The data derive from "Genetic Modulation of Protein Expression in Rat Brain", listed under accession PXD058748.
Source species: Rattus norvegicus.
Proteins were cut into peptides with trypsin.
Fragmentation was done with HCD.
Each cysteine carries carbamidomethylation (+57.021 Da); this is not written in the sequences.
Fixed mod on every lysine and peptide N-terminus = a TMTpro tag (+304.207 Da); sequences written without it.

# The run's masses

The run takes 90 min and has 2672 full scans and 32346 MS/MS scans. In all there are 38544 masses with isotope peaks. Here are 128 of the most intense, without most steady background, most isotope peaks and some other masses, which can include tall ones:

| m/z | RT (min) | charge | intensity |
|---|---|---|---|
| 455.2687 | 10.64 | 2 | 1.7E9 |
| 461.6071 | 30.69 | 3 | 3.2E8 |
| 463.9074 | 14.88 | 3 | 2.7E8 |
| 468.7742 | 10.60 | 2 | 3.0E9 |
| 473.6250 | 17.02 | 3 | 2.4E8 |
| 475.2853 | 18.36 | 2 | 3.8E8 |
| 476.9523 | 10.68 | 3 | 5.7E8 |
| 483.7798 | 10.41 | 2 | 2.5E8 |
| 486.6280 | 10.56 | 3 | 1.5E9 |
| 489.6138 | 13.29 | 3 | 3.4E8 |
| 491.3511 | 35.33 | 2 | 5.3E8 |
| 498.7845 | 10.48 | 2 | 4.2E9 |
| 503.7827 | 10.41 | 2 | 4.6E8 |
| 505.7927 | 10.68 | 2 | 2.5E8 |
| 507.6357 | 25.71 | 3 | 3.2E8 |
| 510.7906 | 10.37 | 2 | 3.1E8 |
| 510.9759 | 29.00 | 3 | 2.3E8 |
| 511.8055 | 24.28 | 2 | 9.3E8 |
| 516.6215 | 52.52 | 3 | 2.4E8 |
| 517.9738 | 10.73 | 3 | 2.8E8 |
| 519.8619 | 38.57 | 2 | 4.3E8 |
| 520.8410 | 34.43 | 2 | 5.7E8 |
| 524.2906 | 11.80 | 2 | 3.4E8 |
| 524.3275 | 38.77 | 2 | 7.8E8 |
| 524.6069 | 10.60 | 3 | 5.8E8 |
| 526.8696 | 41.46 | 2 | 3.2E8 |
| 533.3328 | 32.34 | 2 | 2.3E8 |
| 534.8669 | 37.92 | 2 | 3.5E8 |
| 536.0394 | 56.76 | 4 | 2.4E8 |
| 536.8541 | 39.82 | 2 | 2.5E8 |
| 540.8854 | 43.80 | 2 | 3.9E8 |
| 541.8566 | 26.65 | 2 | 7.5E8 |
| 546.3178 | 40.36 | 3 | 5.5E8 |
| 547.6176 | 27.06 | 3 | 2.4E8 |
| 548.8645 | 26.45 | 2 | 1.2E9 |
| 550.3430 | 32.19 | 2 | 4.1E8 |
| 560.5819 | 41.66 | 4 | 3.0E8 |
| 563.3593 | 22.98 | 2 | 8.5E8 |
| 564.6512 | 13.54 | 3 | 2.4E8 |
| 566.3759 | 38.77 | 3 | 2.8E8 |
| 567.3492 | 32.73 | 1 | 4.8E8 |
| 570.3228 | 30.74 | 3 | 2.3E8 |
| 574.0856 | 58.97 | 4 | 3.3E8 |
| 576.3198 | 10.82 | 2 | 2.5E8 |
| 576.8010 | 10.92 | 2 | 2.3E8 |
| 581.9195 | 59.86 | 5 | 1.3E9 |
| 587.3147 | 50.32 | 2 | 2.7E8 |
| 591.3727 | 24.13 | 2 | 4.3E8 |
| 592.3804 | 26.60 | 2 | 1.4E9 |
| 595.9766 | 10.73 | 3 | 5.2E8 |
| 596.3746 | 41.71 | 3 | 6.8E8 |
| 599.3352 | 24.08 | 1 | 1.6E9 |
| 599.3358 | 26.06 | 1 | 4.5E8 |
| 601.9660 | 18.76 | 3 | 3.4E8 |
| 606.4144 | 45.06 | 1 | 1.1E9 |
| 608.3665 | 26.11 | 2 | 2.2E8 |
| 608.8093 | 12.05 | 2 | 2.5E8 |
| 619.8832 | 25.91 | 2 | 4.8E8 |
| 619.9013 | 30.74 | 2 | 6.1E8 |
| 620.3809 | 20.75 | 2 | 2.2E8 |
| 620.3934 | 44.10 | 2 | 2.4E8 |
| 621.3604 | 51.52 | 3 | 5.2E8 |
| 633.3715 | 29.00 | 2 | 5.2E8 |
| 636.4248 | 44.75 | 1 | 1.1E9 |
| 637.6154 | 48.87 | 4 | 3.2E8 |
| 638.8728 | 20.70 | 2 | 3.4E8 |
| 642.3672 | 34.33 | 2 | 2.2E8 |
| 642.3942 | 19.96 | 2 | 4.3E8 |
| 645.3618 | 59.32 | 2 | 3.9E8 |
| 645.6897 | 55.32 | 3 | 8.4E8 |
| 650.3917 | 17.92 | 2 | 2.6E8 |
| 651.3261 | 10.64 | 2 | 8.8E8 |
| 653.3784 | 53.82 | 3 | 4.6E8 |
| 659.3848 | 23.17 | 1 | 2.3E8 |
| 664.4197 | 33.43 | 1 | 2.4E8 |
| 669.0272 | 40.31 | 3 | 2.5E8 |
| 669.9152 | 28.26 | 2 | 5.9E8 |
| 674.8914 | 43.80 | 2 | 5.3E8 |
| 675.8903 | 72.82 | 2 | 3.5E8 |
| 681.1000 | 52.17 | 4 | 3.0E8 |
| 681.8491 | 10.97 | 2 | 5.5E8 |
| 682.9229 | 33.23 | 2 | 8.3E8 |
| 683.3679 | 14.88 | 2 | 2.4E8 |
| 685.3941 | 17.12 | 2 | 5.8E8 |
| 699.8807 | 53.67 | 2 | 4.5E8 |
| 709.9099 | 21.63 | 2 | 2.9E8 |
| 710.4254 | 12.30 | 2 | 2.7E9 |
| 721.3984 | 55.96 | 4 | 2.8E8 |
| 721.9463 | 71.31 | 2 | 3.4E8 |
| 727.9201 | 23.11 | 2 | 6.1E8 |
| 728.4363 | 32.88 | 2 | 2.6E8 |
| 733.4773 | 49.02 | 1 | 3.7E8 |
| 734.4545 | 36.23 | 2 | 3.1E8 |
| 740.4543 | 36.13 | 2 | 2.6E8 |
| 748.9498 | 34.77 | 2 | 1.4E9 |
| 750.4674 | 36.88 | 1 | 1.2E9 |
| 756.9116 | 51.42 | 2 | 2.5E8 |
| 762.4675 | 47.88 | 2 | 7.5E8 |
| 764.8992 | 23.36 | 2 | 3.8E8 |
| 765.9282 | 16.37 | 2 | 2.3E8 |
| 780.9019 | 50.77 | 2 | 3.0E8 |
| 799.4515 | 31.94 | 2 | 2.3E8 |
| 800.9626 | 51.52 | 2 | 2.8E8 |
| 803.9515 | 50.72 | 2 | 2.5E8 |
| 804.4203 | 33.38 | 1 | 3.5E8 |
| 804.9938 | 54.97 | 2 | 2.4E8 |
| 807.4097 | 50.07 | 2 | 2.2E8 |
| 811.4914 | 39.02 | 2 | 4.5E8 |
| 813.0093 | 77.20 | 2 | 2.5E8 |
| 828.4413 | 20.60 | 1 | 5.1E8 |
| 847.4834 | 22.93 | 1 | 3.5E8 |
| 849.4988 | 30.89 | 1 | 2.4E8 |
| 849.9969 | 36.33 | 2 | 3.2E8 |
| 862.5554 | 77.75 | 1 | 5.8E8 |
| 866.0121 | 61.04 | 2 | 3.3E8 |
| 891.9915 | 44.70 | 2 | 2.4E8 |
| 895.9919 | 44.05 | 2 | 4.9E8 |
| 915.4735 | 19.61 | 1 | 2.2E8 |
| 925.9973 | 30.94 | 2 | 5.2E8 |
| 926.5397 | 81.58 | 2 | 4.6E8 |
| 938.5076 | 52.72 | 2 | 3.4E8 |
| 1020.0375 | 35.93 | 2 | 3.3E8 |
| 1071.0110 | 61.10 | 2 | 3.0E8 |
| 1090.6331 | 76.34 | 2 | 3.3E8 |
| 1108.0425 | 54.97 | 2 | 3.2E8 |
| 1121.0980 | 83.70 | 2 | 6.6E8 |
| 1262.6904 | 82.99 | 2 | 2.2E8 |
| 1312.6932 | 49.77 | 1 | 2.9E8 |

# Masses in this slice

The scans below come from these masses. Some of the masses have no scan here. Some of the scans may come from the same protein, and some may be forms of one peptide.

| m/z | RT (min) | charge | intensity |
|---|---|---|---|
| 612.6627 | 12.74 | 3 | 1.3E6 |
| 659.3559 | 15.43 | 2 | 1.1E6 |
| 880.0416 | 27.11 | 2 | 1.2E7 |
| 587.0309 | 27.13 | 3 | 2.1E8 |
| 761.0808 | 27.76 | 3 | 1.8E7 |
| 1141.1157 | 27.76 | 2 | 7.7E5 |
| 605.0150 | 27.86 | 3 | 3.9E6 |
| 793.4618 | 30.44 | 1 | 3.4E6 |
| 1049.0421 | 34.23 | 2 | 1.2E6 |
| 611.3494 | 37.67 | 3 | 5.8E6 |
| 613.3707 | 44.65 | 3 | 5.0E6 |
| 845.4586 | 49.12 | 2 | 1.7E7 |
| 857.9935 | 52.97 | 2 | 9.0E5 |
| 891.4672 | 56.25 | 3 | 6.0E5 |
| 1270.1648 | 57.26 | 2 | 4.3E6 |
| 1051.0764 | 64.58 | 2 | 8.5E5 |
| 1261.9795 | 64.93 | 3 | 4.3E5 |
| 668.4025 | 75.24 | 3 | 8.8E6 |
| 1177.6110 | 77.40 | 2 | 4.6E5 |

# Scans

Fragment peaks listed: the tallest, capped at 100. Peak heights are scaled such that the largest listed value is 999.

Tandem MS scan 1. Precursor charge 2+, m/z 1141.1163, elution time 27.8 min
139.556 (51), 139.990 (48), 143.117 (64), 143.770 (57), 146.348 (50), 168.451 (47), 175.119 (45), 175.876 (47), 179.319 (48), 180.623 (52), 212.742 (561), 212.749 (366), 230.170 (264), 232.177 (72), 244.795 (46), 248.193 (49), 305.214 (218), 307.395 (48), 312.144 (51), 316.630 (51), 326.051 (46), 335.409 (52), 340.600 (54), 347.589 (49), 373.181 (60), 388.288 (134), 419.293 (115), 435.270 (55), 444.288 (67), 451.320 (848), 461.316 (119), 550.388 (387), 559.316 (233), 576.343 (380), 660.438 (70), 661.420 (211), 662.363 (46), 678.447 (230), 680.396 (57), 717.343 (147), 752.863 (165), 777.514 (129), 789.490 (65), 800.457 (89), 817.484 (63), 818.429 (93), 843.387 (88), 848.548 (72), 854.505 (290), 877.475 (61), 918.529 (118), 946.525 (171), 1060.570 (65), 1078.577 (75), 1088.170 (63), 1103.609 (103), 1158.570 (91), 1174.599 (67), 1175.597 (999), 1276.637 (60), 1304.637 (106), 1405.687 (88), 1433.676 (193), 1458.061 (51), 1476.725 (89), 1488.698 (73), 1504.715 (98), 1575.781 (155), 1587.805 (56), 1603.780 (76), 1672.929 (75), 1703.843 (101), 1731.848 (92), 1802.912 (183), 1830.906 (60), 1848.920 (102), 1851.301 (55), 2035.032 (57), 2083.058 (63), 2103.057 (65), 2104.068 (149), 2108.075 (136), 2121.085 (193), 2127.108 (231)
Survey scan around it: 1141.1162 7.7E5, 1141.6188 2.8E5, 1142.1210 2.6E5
Interpretation: RDIQENDEEAVQVK
Match probability: 0.99
From: 26S proteasome non-ATPase regulatory subunit 11 (Psmd11, F1LMZ8)
Peak identities: tag ion at 305.214, y1 at 451.320, b1 at 461.316, y2 at 550.388, b2-17 at 559.316, b2 at 576.343, y3-18 at 660.438, y3 at 678.447, b9^2 at 717.343, b10^2 at 752.863, y4 at 777.514, a4 at 789.490, b4-17 at 800.457, b4 at 817.484, y5 at 848.548, a5 at 918.529, b5 at 946.525, b6 at 1060.570, b7-17 at 1158.570, b7 at 1175.597, a8 at 1276.637, b8 at 1304.637, a9 at 1405.687, b9 at 1433.676, a10 at 1476.725, b10 at 1504.715, y11-17 at 1575.781, b11 at 1603.780, a12 at 1703.843, b12 at 1731.848, y13-18 at 1802.912, b13 at 1830.906

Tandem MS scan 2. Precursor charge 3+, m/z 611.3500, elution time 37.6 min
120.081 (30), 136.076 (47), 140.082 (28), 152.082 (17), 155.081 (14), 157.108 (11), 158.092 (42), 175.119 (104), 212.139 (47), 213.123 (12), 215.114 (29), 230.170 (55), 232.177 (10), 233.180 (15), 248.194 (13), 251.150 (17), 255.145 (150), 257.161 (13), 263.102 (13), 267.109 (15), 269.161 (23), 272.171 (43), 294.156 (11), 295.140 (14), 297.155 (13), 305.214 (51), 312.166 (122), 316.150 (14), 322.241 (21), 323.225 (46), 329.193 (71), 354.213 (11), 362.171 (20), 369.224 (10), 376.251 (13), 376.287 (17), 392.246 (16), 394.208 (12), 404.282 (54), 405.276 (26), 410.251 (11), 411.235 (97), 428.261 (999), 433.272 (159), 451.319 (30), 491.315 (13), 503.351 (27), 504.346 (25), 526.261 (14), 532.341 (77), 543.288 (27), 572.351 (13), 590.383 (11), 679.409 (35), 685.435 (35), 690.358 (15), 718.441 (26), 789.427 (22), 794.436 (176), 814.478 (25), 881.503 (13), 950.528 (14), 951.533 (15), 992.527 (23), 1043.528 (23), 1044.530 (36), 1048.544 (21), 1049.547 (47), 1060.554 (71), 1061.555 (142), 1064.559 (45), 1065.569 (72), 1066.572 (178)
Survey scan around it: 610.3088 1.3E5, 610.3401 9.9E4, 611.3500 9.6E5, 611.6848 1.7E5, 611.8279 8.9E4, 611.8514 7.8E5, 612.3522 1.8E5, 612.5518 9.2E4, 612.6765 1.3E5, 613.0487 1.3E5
Interpretation: VVSQYHELVVQAR
Match probability: 0.90
From: MICOS complex subunit Mic60 (Immt, Q3KR86)
Peak identities: imm Y at 136.076, y1-18 at 157.108, y1-17 at 158.092, y1 at 175.119, tag ion at 305.214, a1 at 376.287, b1 at 404.282, b2 at 503.351, y5 at 572.351, b3 at 590.383, y6 at 685.435, b4 at 718.441, y7 at 814.478, b5 at 881.503, y8 at 951.533

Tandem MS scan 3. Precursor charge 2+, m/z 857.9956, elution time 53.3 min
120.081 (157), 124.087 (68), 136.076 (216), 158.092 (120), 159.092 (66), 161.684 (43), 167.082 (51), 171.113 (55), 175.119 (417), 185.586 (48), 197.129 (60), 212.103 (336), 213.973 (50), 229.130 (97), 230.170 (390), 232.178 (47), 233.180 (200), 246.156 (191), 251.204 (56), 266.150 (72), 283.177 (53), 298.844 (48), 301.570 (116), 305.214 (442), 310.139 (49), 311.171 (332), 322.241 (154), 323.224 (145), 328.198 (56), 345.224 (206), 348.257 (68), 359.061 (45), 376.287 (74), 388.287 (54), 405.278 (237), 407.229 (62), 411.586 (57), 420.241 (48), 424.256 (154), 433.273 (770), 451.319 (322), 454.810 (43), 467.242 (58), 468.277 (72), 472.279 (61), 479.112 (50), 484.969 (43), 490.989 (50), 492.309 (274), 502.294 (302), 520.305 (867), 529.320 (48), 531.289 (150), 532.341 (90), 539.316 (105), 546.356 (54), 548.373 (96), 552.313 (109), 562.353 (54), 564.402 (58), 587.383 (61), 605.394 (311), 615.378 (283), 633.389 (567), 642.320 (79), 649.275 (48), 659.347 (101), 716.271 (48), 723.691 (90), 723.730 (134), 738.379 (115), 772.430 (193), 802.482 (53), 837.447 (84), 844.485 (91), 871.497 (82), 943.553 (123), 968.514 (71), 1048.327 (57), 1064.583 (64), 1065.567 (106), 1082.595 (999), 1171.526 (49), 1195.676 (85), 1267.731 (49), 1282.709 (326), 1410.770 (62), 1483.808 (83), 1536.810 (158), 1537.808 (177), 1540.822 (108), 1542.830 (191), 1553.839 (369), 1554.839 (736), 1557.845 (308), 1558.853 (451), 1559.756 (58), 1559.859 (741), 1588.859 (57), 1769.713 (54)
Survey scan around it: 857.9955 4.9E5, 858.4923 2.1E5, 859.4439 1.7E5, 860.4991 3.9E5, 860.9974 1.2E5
Interpretation: QSIPNVLQGEVAR
Match probability: 0.99
From: Mediator of RNA polymerase II transcription subunit 15 (Med15, A6JSK4)
Peak identities: y1-17 at 158.092, int VA at 171.113, y1 at 175.119, int PN at 212.103, y2-17 at 229.130, y2 at 246.156, tag ion at 305.214, int PNV at 311.171, y3-17 at 328.198, y3 at 345.224, a1 at 405.278, int IPNV at 424.256, b1 at 433.273, a2 at 492.309, b2-18 at 502.294, b2 at 520.305, y5 at 531.289, int PNVLQ at 552.313, a3 at 605.394, b3-18 at 615.378, b3 at 633.389, y6-17 at 642.320, y6 at 659.347, y7 at 772.430, b5 at 844.485, y8 at 871.497, b6 at 943.553, y9-17 at 968.514, y10-18 at 1064.583, y10-17 at 1065.567, y10 at 1082.595, y11 at 1195.676, y12 at 1282.709

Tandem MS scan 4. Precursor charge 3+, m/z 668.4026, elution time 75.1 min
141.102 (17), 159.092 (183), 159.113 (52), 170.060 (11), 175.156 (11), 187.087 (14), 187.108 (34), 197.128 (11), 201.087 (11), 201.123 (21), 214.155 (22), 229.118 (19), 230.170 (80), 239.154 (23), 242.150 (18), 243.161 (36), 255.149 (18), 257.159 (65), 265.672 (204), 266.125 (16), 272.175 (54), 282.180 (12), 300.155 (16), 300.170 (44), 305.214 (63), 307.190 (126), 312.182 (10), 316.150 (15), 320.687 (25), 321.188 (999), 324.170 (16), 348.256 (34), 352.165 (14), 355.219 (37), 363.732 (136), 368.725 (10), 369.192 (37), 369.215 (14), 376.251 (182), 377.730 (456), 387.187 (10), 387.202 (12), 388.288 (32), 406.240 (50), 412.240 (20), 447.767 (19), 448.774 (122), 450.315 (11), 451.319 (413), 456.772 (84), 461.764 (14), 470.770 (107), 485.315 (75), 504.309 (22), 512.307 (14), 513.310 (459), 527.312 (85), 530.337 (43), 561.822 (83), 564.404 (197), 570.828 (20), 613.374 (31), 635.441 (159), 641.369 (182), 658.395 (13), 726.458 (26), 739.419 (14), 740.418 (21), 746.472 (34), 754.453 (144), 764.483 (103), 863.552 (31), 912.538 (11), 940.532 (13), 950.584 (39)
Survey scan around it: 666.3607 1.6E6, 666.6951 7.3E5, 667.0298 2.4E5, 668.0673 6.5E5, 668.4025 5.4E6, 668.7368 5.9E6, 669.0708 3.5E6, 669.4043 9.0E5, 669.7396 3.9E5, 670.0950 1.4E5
Interpretation: AHQLWLSVEALK
Match probability: 0.99
From: MICOS complex subunit Mic60 (Immt, Q3KR86)
Peak identities: imm W at 159.092, int SV-28 at 159.113, int SV at 187.108, int EA at 201.087, int LS at 201.123, int QL-28 at 214.155, int VE at 229.118, int QL at 242.150, b2^2 at 257.159, int HQ at 266.125, int LW-28 at 272.175, int VEA at 300.155, int LW at 300.170, tag ion at 305.214, b3-18^2 at 312.182, int SVE at 316.150, b3^2 at 321.188, a1 at 348.256, b4-18^2 at 368.725, int WLS-18 at 369.192, b4-17^2 at 369.215, b1 at 376.251, b4^2 at 377.730, int SVEA at 387.187, int WLS at 387.202, y1 at 451.319, b5-18^2 at 461.764, b5^2 at 470.770, a2 at 485.315, b2 at 513.310, b6^2 at 527.312, b7-18^2 at 561.822, y2 at 564.404, b7^2 at 570.828, a3 at 613.374, y3 at 635.441, b3 at 641.369, a4 at 726.458, y4-18 at 746.472, b4 at 754.453, y4 at 764.483, y5 at 863.552, a5 at 912.538, b5 at 940.532, y6 at 950.584

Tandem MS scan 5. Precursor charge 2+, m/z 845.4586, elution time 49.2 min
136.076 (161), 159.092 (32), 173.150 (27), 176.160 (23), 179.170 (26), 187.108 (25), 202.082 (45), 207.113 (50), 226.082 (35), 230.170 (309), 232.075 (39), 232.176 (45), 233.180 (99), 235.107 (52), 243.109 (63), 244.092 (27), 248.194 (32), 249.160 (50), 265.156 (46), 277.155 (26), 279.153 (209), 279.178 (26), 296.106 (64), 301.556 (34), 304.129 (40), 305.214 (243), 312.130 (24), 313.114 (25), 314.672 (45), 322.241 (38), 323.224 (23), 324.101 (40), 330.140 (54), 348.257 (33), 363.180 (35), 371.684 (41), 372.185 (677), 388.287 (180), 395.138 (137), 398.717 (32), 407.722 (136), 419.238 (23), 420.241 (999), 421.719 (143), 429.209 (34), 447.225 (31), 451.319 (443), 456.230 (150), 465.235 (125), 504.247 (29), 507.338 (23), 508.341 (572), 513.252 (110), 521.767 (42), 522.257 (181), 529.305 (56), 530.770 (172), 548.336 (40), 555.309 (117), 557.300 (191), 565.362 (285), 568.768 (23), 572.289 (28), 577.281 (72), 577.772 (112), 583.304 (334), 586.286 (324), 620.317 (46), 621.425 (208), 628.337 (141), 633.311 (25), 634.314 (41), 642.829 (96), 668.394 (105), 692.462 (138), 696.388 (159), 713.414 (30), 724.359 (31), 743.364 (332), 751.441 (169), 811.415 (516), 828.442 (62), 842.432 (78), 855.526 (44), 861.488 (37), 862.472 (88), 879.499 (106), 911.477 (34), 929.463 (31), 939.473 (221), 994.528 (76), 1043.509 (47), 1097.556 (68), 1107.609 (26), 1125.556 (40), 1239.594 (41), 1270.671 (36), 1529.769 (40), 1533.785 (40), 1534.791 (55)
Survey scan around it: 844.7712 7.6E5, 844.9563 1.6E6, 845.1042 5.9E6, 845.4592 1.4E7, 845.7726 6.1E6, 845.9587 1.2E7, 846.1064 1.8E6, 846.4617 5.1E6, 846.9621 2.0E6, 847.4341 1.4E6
Interpretation: DYIDQWNK
Match probability: 0.99
From: Stress-activated protein kinase JNK (Mapk10, A0A0U1RRP0) (or a close relative)
Peak identities: imm Y at 136.076, imm W at 159.092, tag ion at 305.214, b1 at 420.241, y1 at 451.319, y2-17 at 548.336, a2 at 555.309, y2 at 565.362, b2 at 583.304, a3 at 668.394, b3 at 696.388, y3 at 751.441, b4 at 811.415, y4-18 at 861.488, y4-17 at 862.472, y4 at 879.499, a5 at 911.477, b5 at 939.473, y5 at 994.528, a6 at 1097.556, y6 at 1107.609, b6 at 1125.556, b7 at 1239.594, y7 at 1270.671
Likely also present: DHADVSNQLYACYAIGK/3 at m/z 845.10, with y2 at 508.341, b2 at 557.300, y3 at 621.425, b3 at 628.337, y4 at 692.462, b4 at 743.364, b5 at 842.432, y5 at 855.526, b6 at 929.463, b7 at 1043.509

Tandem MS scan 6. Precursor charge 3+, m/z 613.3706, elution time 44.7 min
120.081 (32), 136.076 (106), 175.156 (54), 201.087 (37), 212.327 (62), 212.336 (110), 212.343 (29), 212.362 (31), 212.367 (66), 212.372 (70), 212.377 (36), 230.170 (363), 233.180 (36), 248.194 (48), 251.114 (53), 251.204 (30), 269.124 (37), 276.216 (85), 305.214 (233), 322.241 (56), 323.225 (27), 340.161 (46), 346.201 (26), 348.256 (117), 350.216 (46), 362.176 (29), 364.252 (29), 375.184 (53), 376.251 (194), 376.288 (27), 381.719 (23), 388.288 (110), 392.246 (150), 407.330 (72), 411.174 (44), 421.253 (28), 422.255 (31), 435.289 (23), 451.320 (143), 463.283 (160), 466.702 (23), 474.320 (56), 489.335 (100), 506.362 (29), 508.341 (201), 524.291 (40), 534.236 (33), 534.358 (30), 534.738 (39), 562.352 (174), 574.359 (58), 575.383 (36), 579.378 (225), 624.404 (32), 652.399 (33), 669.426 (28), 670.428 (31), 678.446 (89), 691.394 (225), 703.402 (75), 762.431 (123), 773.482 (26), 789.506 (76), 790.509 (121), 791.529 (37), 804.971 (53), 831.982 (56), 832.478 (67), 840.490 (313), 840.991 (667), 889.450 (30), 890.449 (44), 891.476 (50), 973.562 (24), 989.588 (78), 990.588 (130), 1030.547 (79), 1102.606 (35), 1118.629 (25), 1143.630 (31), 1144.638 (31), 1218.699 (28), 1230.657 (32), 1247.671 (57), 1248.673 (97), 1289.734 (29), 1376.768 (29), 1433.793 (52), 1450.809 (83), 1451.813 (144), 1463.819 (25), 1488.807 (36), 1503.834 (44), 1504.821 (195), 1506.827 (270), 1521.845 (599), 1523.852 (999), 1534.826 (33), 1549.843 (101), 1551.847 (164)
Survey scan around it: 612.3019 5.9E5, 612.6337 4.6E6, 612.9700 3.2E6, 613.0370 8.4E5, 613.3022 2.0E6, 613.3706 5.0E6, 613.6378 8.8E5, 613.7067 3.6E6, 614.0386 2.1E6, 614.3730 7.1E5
Interpretation: SAVEAERLVAGK
Match probability: 0.99
From: Dolichyl-diphosphooligosaccharide--protein glycosyltransferase subunit 1 (Rpn1, P07153)
Peak identities: tag ion at 305.214, a1 at 364.252, b1 at 392.246, a2 at 435.289, y1 at 451.320, b2 at 463.283, y6^2 at 474.320, y2 at 508.341, b7^2 at 524.291, a3 at 534.358, b3 at 562.352, y8^2 at 574.359, y3 at 579.378, y4 at 678.446, b4 at 691.394, b5 at 762.431, y5 at 791.529, b6 at 891.476, b7-17 at 1030.547, b8-17 at 1143.630, b8-17 isotope at 1144.638

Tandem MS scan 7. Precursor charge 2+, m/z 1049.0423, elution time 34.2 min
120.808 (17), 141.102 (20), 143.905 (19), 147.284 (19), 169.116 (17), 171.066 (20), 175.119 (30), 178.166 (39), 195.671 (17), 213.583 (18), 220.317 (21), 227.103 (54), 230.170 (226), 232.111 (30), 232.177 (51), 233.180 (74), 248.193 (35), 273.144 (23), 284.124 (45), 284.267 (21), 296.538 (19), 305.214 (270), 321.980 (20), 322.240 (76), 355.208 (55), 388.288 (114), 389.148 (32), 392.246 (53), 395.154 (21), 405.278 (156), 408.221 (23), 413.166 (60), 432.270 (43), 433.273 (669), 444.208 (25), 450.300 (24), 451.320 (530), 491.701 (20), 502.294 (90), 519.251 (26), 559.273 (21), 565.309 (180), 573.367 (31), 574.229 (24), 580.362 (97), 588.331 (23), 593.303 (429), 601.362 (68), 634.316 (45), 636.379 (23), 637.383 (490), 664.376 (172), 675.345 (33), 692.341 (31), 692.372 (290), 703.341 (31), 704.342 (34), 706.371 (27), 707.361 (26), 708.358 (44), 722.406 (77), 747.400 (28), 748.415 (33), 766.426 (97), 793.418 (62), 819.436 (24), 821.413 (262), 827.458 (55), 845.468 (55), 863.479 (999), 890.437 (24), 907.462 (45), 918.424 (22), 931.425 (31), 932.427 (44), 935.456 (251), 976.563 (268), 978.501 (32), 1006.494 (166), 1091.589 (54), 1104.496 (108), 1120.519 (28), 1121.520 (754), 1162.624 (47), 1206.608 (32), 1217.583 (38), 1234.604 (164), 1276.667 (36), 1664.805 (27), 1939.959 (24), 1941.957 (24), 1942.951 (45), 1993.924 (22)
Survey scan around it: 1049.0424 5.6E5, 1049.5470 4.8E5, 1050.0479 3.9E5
Interpretation: QCVENADLPEGEK
Match probability: 0.99
From: 26S proteasome non-ATPase regulatory subunit 1 (Psmd1, O88761)
Peak identities: int PE at 227.103, int PEG at 284.124, tag ion at 305.214, int CVE at 389.148, a1 at 405.278, int PEGE at 413.166, b1 at 433.273, y1 at 451.320, a2 at 565.309, y2 at 580.362, b2 at 593.303, y3 at 637.383, a3 at 664.376, b3-17 at 675.345, b3 at 692.372, y4-18 at 748.415, y4 at 766.426, a4 at 793.418, b4 at 821.413, y5-18 at 845.468, y5 at 863.479, a5 at 907.462, b5-17 at 918.424, b5 at 935.456, y6 at 976.563, a6 at 978.501, b6 at 1006.494, y7 at 1091.589, b7-17 at 1104.496, b7 at 1121.520, y8 at 1162.624, a8 at 1206.608, b8-17 at 1217.583, b8 at 1234.604, y9 at 1276.667, y12 at 1664.805

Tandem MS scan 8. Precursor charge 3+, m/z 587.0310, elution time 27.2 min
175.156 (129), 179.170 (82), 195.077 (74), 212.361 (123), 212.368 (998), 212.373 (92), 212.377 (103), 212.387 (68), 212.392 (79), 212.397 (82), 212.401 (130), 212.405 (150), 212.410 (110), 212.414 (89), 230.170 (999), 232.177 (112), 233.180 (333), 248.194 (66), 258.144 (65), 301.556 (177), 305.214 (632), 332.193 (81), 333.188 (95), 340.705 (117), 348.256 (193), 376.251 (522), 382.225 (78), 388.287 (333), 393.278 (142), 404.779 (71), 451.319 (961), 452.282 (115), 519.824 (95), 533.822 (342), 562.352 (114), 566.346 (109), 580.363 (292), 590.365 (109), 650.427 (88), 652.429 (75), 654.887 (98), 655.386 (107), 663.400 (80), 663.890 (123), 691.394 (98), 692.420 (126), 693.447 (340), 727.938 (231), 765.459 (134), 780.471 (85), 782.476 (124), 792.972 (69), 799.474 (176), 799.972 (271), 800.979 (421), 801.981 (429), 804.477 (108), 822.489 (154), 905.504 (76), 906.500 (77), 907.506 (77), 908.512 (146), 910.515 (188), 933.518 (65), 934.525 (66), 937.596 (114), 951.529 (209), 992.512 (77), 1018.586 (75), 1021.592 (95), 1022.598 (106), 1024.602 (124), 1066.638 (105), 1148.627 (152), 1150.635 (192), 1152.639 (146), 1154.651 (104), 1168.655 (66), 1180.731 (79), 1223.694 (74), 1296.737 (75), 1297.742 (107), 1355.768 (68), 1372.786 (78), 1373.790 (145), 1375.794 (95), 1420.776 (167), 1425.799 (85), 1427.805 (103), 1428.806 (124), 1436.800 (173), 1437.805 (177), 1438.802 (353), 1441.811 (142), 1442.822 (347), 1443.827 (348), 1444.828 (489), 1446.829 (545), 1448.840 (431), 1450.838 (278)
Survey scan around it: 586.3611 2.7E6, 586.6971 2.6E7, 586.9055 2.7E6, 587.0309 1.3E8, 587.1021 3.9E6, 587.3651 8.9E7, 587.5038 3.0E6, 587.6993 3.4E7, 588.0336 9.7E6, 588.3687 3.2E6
Interpretation: AKEELEK
Match probability: 0.99
From: MICOS complex subunit Mic60 (Immt, Q3KR86)
Peak identities: tag ion at 305.214, a1 at 348.256, b1 at 376.251, b2^2 at 404.779, y1 at 451.319, b4^2 at 533.822, y2-18 at 562.352, y2 at 580.363, b5^2 at 590.365, b6^2 at 654.887, b6^2 isotope at 655.386, int KEE at 691.394, y6^2 at 692.420, y3 at 693.447, y4-18 at 804.477, y4 at 822.489, y5-18 at 933.518, y5-18 isotope at 934.525, b3 at 937.596, y5 at 951.529, b4 at 1066.638

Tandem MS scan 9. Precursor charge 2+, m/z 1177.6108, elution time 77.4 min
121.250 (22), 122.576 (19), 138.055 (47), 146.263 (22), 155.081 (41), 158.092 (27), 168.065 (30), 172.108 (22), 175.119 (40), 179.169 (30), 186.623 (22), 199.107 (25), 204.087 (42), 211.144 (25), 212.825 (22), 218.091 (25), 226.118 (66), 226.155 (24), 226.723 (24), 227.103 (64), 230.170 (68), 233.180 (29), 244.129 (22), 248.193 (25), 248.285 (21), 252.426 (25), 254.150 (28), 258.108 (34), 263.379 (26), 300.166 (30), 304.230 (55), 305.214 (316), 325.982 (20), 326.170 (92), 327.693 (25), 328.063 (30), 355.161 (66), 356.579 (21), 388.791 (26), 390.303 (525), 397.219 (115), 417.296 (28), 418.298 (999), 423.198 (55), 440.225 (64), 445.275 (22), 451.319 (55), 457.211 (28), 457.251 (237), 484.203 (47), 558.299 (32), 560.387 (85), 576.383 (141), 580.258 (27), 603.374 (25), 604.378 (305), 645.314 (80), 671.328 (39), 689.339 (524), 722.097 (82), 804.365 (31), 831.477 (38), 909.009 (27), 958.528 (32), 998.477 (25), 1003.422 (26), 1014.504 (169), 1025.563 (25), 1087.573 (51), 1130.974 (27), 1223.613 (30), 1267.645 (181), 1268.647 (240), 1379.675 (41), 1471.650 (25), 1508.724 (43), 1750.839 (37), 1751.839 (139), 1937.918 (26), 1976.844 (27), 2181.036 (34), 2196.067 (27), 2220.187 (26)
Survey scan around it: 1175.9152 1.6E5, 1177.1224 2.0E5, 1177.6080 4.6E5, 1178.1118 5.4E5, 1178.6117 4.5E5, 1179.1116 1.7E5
Interpretation: LWPEQEPGVPLDMTPGAGR
Match probability: 0.99
From: Kinase non-catalytic C-lobe domain-containing protein 1 (Kndc1, D4A8Q2)
Peak identities: int PG at 155.081, y1-17 at 158.092, y1 at 175.119, int TP at 199.107, int PL at 211.144, int PGA at 226.118, int PE at 227.103, int PGV at 254.150, int EQ at 258.108, tag ion at 305.214, int PLD at 326.170, int PEQ at 355.161, a1 at 390.303, b1 at 418.298, y5-17 at 440.225, int PLDM at 457.211, y5 at 457.251, int PEQE at 484.203, y6 at 558.299, a2 at 576.383, b2 at 604.378, y7-18 at 671.328, y7 at 689.339, y8 at 804.365, b5 at 958.528, y10 at 1014.504, b6 at 1087.573, y13 at 1267.645, y13 isotope at 1268.647, y17 at 1750.839

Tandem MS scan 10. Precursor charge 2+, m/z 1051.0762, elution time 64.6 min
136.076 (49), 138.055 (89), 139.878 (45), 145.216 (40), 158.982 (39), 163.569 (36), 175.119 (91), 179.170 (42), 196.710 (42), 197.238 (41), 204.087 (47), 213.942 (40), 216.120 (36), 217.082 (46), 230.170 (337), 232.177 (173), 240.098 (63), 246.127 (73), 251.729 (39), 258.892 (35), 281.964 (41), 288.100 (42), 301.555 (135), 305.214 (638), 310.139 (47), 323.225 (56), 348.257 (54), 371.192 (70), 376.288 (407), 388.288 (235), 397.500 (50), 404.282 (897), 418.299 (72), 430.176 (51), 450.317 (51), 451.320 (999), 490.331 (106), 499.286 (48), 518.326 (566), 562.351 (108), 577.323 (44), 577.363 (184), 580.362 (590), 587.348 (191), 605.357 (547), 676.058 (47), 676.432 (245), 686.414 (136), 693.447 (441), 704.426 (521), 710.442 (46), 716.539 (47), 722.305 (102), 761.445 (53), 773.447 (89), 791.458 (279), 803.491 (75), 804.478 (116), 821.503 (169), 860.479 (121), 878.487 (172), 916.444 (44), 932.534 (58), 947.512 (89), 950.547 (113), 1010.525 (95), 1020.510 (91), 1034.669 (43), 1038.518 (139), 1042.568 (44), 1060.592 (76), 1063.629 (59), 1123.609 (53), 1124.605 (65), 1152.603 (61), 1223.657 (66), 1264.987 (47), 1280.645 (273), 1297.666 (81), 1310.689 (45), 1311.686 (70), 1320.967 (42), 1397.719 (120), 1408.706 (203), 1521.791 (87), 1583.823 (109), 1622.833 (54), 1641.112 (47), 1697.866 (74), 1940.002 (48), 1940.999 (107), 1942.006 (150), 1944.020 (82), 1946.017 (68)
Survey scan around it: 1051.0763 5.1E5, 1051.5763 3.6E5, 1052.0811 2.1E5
Interpretation: VNSVSSCLEQLEK
Match probability: 0.99
From: Huntingtin interacting protein 1 (Hip1, A0A8I6GA90)
Peak identities: tag ion at 305.214, int LEQ at 371.192, a1 at 376.288, b1 at 404.282, y1 at 451.320, a2 at 490.331, b2 at 518.326, y2-18 at 562.351, a3 at 577.363, y2 at 580.362, b3-18 at 587.348, b3 at 605.357, a4 at 676.432, b4-18 at 686.414, y3 at 693.447, b4 at 704.426, b5-18 at 773.447, b5 at 791.458, y4-18 at 803.491, y4-17 at 804.478, y4 at 821.503, b6-18 at 860.479, b6 at 878.487, y5-18 at 932.534, y5 at 950.547, a7 at 1010.525, b7-18 at 1020.510, b7 at 1038.518, parent-17^2 at 1042.568, y6 at 1063.629, y7 at 1223.657, b9 at 1280.645, y8 at 1310.689, y8 isotope at 1311.686, y9 at 1397.719, b10 at 1408.706, b11 at 1521.791, y11 at 1583.823, y12 at 1697.866

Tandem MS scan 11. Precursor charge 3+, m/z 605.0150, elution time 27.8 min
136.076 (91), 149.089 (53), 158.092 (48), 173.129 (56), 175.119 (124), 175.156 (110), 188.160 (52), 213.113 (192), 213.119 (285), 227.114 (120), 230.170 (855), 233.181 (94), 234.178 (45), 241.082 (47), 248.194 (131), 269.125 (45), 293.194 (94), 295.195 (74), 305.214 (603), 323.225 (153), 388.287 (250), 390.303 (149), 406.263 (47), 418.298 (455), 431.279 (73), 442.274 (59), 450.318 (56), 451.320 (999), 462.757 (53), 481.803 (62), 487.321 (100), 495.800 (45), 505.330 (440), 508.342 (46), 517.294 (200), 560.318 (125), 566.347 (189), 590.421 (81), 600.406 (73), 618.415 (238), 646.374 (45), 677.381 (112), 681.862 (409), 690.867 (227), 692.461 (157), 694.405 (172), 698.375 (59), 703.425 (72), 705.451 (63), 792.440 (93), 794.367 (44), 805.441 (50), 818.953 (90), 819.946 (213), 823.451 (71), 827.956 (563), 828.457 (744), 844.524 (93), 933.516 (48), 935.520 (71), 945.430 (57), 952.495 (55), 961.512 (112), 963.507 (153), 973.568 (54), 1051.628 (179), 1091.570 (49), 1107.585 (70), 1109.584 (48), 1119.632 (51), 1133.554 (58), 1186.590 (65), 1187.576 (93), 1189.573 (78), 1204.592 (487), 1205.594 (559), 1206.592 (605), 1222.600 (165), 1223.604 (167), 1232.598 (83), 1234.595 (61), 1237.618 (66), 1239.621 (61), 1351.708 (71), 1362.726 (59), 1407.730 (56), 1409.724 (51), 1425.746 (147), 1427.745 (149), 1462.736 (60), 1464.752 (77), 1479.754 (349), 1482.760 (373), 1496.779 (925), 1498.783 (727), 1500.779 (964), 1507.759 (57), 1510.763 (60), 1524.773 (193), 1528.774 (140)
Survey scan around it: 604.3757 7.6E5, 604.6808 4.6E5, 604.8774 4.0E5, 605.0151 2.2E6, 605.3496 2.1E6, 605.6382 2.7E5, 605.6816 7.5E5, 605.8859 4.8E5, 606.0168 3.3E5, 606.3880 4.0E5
Interpretation: LSISREEQDK
Match probability: 0.99
From: Acetyl-CoA acetyltransferase, mitochondrial (Acat1, P17764)
Peak identities: tag ion at 305.214, a1 at 390.303, b1 at 418.298, b5^2 at 431.279, y1 at 451.320, b2-18 at 487.321, b6^2 at 495.800, b2 at 505.330, b7^2 at 560.318, y2 at 566.347, a3 at 590.421, b3-18 at 600.406, b3 at 618.415, y3-17 at 677.381, b9^2 at 681.862, y3 at 694.405, y9^2 at 698.375, b4 at 705.451, y4-18 at 805.441, y4 at 823.451, b5-17 at 844.524, y5 at 952.495, b6-17 at 973.568, y6-17 at 1091.570, b7 at 1119.632, b9 at 1362.726

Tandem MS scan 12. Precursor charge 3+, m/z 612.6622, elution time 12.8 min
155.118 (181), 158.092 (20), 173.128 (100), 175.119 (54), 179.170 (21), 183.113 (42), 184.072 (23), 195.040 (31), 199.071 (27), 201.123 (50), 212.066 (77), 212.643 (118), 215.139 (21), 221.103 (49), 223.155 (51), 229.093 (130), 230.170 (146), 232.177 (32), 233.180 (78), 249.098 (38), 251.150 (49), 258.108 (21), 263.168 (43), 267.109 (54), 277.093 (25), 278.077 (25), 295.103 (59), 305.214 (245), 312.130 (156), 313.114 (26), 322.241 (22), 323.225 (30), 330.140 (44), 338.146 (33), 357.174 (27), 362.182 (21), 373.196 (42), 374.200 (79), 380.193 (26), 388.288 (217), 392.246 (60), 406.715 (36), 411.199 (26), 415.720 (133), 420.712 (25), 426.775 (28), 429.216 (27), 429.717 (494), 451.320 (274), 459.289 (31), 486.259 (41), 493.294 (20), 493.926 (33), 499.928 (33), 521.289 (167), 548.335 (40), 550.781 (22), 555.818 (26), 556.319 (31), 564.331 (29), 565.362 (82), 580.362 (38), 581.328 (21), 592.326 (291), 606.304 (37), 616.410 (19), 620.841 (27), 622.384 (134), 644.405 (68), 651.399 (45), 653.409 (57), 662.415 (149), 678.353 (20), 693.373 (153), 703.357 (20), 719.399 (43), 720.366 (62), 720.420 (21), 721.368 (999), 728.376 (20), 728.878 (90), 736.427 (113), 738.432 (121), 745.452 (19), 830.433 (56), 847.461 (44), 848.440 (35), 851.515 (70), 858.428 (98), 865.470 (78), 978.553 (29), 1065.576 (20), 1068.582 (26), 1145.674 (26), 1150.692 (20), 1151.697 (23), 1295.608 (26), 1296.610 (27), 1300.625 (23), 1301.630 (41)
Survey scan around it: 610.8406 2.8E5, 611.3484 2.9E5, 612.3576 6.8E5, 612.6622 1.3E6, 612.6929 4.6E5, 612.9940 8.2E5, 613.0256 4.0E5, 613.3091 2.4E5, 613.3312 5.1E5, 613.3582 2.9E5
Interpretation: SEAEHIENGNK
Match probability: 0.99
From: Erbin (Erbin, A0A8I6AE43)
Peak identities: int HI-28 at 223.155, int EH-18 at 249.098, int HI at 251.150, int EH at 267.109, tag ion at 305.214, int AEH at 338.146, int IEN at 357.174, int EHI-18 at 362.182, int EHI at 380.193, b1 at 392.246, b5-18^2 at 420.712, b5^2 at 429.717, y1 at 451.320, b6^2 at 486.259, a2 at 493.294, b2 at 521.289, y2-17 at 548.335, b7^2 at 550.781, a3 at 564.331, y2 at 565.362, b3 at 592.326, y3 at 622.384, a4 at 693.373, b4-18 at 703.357, y4-17 at 719.399, b4 at 721.368, y4 at 736.427, a5 at 830.433, y5-18 at 847.461, y5-17 at 848.440, b5 at 858.428, y5 at 865.470, y6 at 978.553

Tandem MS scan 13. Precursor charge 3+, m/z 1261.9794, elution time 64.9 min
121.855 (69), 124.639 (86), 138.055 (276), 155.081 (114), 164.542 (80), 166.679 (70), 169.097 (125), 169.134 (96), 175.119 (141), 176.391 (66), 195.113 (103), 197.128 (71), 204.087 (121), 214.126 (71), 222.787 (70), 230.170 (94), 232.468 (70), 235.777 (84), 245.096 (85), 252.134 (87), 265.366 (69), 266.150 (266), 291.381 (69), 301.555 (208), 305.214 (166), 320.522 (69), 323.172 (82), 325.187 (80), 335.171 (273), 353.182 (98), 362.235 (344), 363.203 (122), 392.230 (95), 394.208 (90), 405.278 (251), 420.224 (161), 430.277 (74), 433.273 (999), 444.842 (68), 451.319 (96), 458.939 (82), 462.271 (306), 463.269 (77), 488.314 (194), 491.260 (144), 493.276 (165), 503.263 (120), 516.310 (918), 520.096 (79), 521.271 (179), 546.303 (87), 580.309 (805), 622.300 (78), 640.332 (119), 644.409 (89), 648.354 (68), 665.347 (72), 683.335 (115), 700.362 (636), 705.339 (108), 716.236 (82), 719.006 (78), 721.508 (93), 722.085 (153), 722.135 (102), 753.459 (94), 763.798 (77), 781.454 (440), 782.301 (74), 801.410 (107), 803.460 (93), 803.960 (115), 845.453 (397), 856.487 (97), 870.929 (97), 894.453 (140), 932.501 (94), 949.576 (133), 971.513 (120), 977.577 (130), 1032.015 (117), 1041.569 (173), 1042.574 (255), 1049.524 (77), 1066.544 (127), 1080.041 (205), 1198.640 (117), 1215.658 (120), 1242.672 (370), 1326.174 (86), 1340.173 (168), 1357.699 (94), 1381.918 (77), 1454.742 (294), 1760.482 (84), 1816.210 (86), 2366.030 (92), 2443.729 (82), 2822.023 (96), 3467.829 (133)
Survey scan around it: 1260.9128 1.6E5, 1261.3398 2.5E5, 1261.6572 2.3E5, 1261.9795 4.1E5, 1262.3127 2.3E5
Interpretation: GAM[Oxidation]PPAPVPPGTPAPPGPAAMM[Oxidation]PDGTLGLTPPTTER
Match probability: 0.45
Also possible: GAM[Oxidation]PPAPVPPGTPAPPGPAAM[Oxidation]MPDGTLGLTPPTTER, 0.45
From: Non-POU domain-containing octamer-binding protein (Nono, Q5FVM4)
Peak identities (first sequence): y1 at 175.119, int PPG at 252.134, int PPA at 266.150, tag ion at 305.214, int APPG at 323.172, int PPGT at 353.182, b1 at 362.235, int PPAP at 363.203, int PGPAA at 394.208, a2 at 405.278, int PAPPG at 420.224, b2 at 433.273, int PPAPV at 462.271, int PPGPAA at 491.260, b3-64 at 516.310, int PPGTPA at 521.271, b3 at 580.309, y6-17 at 683.335, y6 at 700.362, b6-64 at 781.454, y7 at 801.410, b6 at 845.453, y9 at 971.513, b8-64 at 977.577, b8 at 1041.569, y12 at 1242.672, y13 at 1357.699, y14 at 1454.742

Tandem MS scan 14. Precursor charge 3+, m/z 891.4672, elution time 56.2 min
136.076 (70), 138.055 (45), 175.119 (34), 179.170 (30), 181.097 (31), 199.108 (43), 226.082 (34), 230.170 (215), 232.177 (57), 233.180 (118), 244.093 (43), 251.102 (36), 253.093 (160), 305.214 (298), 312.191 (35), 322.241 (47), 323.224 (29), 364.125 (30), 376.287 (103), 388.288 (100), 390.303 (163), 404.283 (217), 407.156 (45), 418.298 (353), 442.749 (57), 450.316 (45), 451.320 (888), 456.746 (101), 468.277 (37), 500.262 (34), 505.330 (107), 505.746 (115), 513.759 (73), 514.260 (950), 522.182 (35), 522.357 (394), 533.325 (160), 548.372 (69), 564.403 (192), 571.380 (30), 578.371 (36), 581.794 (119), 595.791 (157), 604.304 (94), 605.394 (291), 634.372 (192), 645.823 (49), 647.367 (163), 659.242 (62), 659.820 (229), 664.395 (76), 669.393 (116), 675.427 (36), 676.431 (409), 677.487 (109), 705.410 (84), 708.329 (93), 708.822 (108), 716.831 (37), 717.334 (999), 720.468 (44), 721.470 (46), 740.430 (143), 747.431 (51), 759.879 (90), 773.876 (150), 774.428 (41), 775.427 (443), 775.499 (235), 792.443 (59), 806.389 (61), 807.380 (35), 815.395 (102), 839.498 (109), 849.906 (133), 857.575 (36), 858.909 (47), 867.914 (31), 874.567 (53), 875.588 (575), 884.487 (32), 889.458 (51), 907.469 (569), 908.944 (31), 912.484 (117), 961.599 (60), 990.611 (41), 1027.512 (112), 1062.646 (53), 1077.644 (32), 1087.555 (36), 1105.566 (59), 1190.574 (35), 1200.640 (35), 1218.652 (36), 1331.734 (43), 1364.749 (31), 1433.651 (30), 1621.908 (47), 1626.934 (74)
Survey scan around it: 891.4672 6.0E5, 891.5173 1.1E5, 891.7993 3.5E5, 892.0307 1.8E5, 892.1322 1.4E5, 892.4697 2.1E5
Interpretation: VENQHDYQDITSVVAM[Oxidation]AK
Match probability: 0.99
From: Synapsin-3 (Syn3, O70441)
Peak identities: imm Y at 136.076, int EN-18 at 226.082, int EN at 244.093, int HD at 253.093, tag ion at 305.214, a1 at 376.287, b1 at 404.283, int DYQ at 407.156, y1 at 451.320, b5^2 at 456.746, a2 at 505.330, b6-17^2 at 505.746, b6^2 at 514.260, int DYQD at 522.182, y2 at 522.357, b2 at 533.325, b7^2 at 595.791, y3-64 at 605.394, b3 at 647.367, b8^2 at 659.820, y3 at 669.393, y4-64 at 676.431, b9-18^2 at 708.329, b9-17^2 at 708.822, b9^2 at 717.334, y4 at 740.430, a4 at 747.431, b10^2 at 773.876, b4 at 775.427, y5-64 at 775.499, b11-18^2 at 815.395, y5 at 839.498, b12-18^2 at 858.909, b12^2 at 867.914, y6-64 at 874.567, a5 at 884.487, b13-17^2 at 908.944, b5 at 912.484, y7-64 at 961.599, b6 at 1027.512, y8-64 at 1062.646, b7 at 1190.574, b9 at 1433.651

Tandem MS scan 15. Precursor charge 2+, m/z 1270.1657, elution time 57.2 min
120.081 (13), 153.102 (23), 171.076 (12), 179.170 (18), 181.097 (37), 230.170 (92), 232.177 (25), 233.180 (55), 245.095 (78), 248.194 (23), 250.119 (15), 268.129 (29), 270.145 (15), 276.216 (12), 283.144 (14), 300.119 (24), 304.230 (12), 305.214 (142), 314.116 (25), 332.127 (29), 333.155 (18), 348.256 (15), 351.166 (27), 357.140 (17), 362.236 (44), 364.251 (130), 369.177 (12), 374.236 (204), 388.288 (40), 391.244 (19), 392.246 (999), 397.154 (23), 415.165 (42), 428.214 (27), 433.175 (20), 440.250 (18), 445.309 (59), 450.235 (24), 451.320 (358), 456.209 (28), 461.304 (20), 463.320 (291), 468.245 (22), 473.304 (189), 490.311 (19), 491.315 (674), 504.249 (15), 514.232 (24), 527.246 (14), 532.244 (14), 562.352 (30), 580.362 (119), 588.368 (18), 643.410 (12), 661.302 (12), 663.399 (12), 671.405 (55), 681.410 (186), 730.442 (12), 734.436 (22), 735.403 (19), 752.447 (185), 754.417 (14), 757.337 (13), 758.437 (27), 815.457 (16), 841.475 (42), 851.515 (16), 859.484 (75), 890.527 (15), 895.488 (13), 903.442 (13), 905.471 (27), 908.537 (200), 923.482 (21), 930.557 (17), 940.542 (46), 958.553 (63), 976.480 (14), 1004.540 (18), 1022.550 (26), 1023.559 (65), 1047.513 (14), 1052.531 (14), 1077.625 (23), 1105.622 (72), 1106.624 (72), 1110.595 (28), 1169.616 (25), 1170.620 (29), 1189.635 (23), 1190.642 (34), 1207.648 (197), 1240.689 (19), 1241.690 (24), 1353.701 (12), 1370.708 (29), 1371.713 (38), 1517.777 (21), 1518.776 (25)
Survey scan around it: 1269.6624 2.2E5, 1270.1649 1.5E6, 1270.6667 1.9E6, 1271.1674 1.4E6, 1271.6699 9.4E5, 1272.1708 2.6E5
Interpretation: SVPM[Oxidation]STVFYPSDGVATEK
Match probability: 0.99
From: Transketolase (Tkt, P50137)
Peak identities: imm F at 120.081, int PM[Oxidation] at 245.095, int PSD at 300.119, tag ion at 305.214, int PM[Oxidation]S-18 at 314.116, int PM[Oxidation]S at 332.127, int PSDG at 357.140, a1 at 364.251, b1 at 392.246, int PM[Oxidation]ST at 433.175, y1 at 451.320, int PSDGV at 456.209, a2 at 463.320, b2-18 at 473.304, b2 at 491.315, int PSDGVA at 527.246, int PM[Oxidation]STV at 532.244, y2-18 at 562.352, y2 at 580.362, b3 at 588.368, y3-18 at 663.399, b4-64 at 671.405, y3 at 681.410, y4-18 at 734.436, b4 at 735.403, y4 at 752.447, b5-64 at 758.437, y5 at 851.515, b6-64 at 859.484, y6-18 at 890.527, a6 at 895.488, b6-18 at 905.471, y6 at 908.537, b6 at 923.482, b7-64 at 958.553, y15^2 at 976.480, b7-18 at 1004.540, b7 at 1022.550, y7 at 1023.559, b8-64 at 1105.622, b8-64 isotope at 1106.624, y8 at 1110.595, b8 at 1169.616, b8 isotope at 1170.620, y9-18 at 1189.635, y9 at 1207.648, y10 at 1370.708, y10 isotope at 1371.713, y11 at 1517.777, y11 isotope at 1518.776

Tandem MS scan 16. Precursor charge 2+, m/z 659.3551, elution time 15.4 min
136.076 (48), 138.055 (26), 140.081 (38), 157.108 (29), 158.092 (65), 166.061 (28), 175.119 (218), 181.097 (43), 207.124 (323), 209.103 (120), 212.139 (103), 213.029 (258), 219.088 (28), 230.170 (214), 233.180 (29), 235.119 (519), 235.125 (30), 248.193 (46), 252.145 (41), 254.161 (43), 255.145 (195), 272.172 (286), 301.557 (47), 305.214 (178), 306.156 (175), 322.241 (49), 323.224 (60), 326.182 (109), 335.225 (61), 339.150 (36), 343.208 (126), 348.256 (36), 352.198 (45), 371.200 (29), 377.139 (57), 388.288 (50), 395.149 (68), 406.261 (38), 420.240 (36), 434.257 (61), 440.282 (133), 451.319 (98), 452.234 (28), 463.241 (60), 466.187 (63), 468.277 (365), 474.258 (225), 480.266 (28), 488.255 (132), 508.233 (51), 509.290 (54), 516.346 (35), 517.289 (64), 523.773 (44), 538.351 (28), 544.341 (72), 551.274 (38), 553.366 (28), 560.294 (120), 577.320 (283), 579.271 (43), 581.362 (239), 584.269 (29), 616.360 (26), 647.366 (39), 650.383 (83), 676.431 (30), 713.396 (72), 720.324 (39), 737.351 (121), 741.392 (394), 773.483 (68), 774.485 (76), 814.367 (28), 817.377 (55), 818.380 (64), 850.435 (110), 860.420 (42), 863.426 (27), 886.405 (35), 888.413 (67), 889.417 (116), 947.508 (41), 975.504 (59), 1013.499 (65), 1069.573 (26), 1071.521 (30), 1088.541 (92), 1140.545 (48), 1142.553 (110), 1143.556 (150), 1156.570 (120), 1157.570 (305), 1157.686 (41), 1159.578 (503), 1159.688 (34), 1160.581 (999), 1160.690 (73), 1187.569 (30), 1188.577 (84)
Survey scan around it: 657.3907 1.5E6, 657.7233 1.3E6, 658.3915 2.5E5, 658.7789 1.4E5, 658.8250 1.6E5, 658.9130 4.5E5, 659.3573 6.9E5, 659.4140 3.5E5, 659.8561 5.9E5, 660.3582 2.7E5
Interpretation: YICPHAPR
Match probability: 0.99
From: Acyl-protein thioesterase 2 (Lypla2, Q9QYL8)
Peak identities: imm Y at 136.076, y1-18 at 157.108, y1-17 at 158.092, y1 at 175.119, y2-18 at 254.161, y2-17 at 255.145, y2 at 272.172, tag ion at 305.214, int PHA at 306.156, y3-17 at 326.182, y3 at 343.208, int CPH at 395.149, a1 at 440.282, y4-17 at 463.241, int CPHA at 466.187, b1 at 468.277, y4 at 480.266, b5^2 at 488.255, int ICPH at 508.233, b6^2 at 523.773, a2 at 553.366, y5-17 at 560.294, y5 at 577.320, b2 at 581.362, a3 at 713.396, y6-17 at 720.324, y6 at 737.351, b3 at 741.392, y7 at 850.435, a5 at 947.508, b5 at 975.504

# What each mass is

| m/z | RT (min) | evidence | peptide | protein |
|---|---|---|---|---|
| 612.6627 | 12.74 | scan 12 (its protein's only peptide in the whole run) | SEAEHIENGNK | Erbin (rests on one peptide) |
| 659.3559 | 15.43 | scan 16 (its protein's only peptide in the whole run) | YICPHAPR | Lypla2 (rests on one peptide) |
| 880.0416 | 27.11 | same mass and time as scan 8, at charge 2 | AKEELEK | Immt |
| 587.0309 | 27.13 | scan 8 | AKEELEK | Immt |
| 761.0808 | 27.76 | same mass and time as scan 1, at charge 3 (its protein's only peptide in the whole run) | RDIQENDEEAVQVK | Psmd11 (rests on one peptide) |
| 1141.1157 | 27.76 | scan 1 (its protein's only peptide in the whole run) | RDIQENDEEAVQVK | Psmd11 (rests on one peptide) |
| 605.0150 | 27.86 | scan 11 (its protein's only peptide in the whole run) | LSISREEQDK | Acat1 (rests on one peptide) |
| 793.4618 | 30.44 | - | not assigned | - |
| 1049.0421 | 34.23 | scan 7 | QCVENADLPEGEK | Psmd1 |
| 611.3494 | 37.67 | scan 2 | VVSQYHELVVQAR | Immt |
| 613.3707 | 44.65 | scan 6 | SAVEAERLVAGK | Rpn1 |
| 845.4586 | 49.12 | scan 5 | DYIDQWNK | Mapk10 (or a close relative) |
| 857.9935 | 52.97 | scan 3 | QSIPNVLQGEVAR | Med15 |
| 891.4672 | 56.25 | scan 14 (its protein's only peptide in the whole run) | VENQHDYQDITSVVAM[Oxidation]AK | Syn3 (rests on one peptide) |
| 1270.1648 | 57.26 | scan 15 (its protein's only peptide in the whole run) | SVPM[Oxidation]STVFYPSDGVATEK | Tkt (rests on one peptide) |
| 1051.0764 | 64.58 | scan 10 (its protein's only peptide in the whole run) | VNSVSSCLEQLEK | Hip1 (rests on one peptide) |
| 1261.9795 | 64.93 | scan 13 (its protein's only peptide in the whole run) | GAM[Oxidation]PPAPVPPGTPAPPGPAAMM[Oxidation]PDGTLGLTPPTTER (site uncertain) | Nono (rests on one peptide) |
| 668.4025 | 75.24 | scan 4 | AHQLWLSVEALK | Immt |
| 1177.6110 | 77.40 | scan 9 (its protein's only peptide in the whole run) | LWPEQEPGVPLDMTPGAGR | Kndc1 (rests on one peptide) |

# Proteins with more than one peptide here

- Scans 2, 4 and 8: 3 peptides of MICOS complex subunit Mic60 (Immt, Q3KR86). These scans cover residues 250-256, 306-318 and 518-529 of its 609 residues.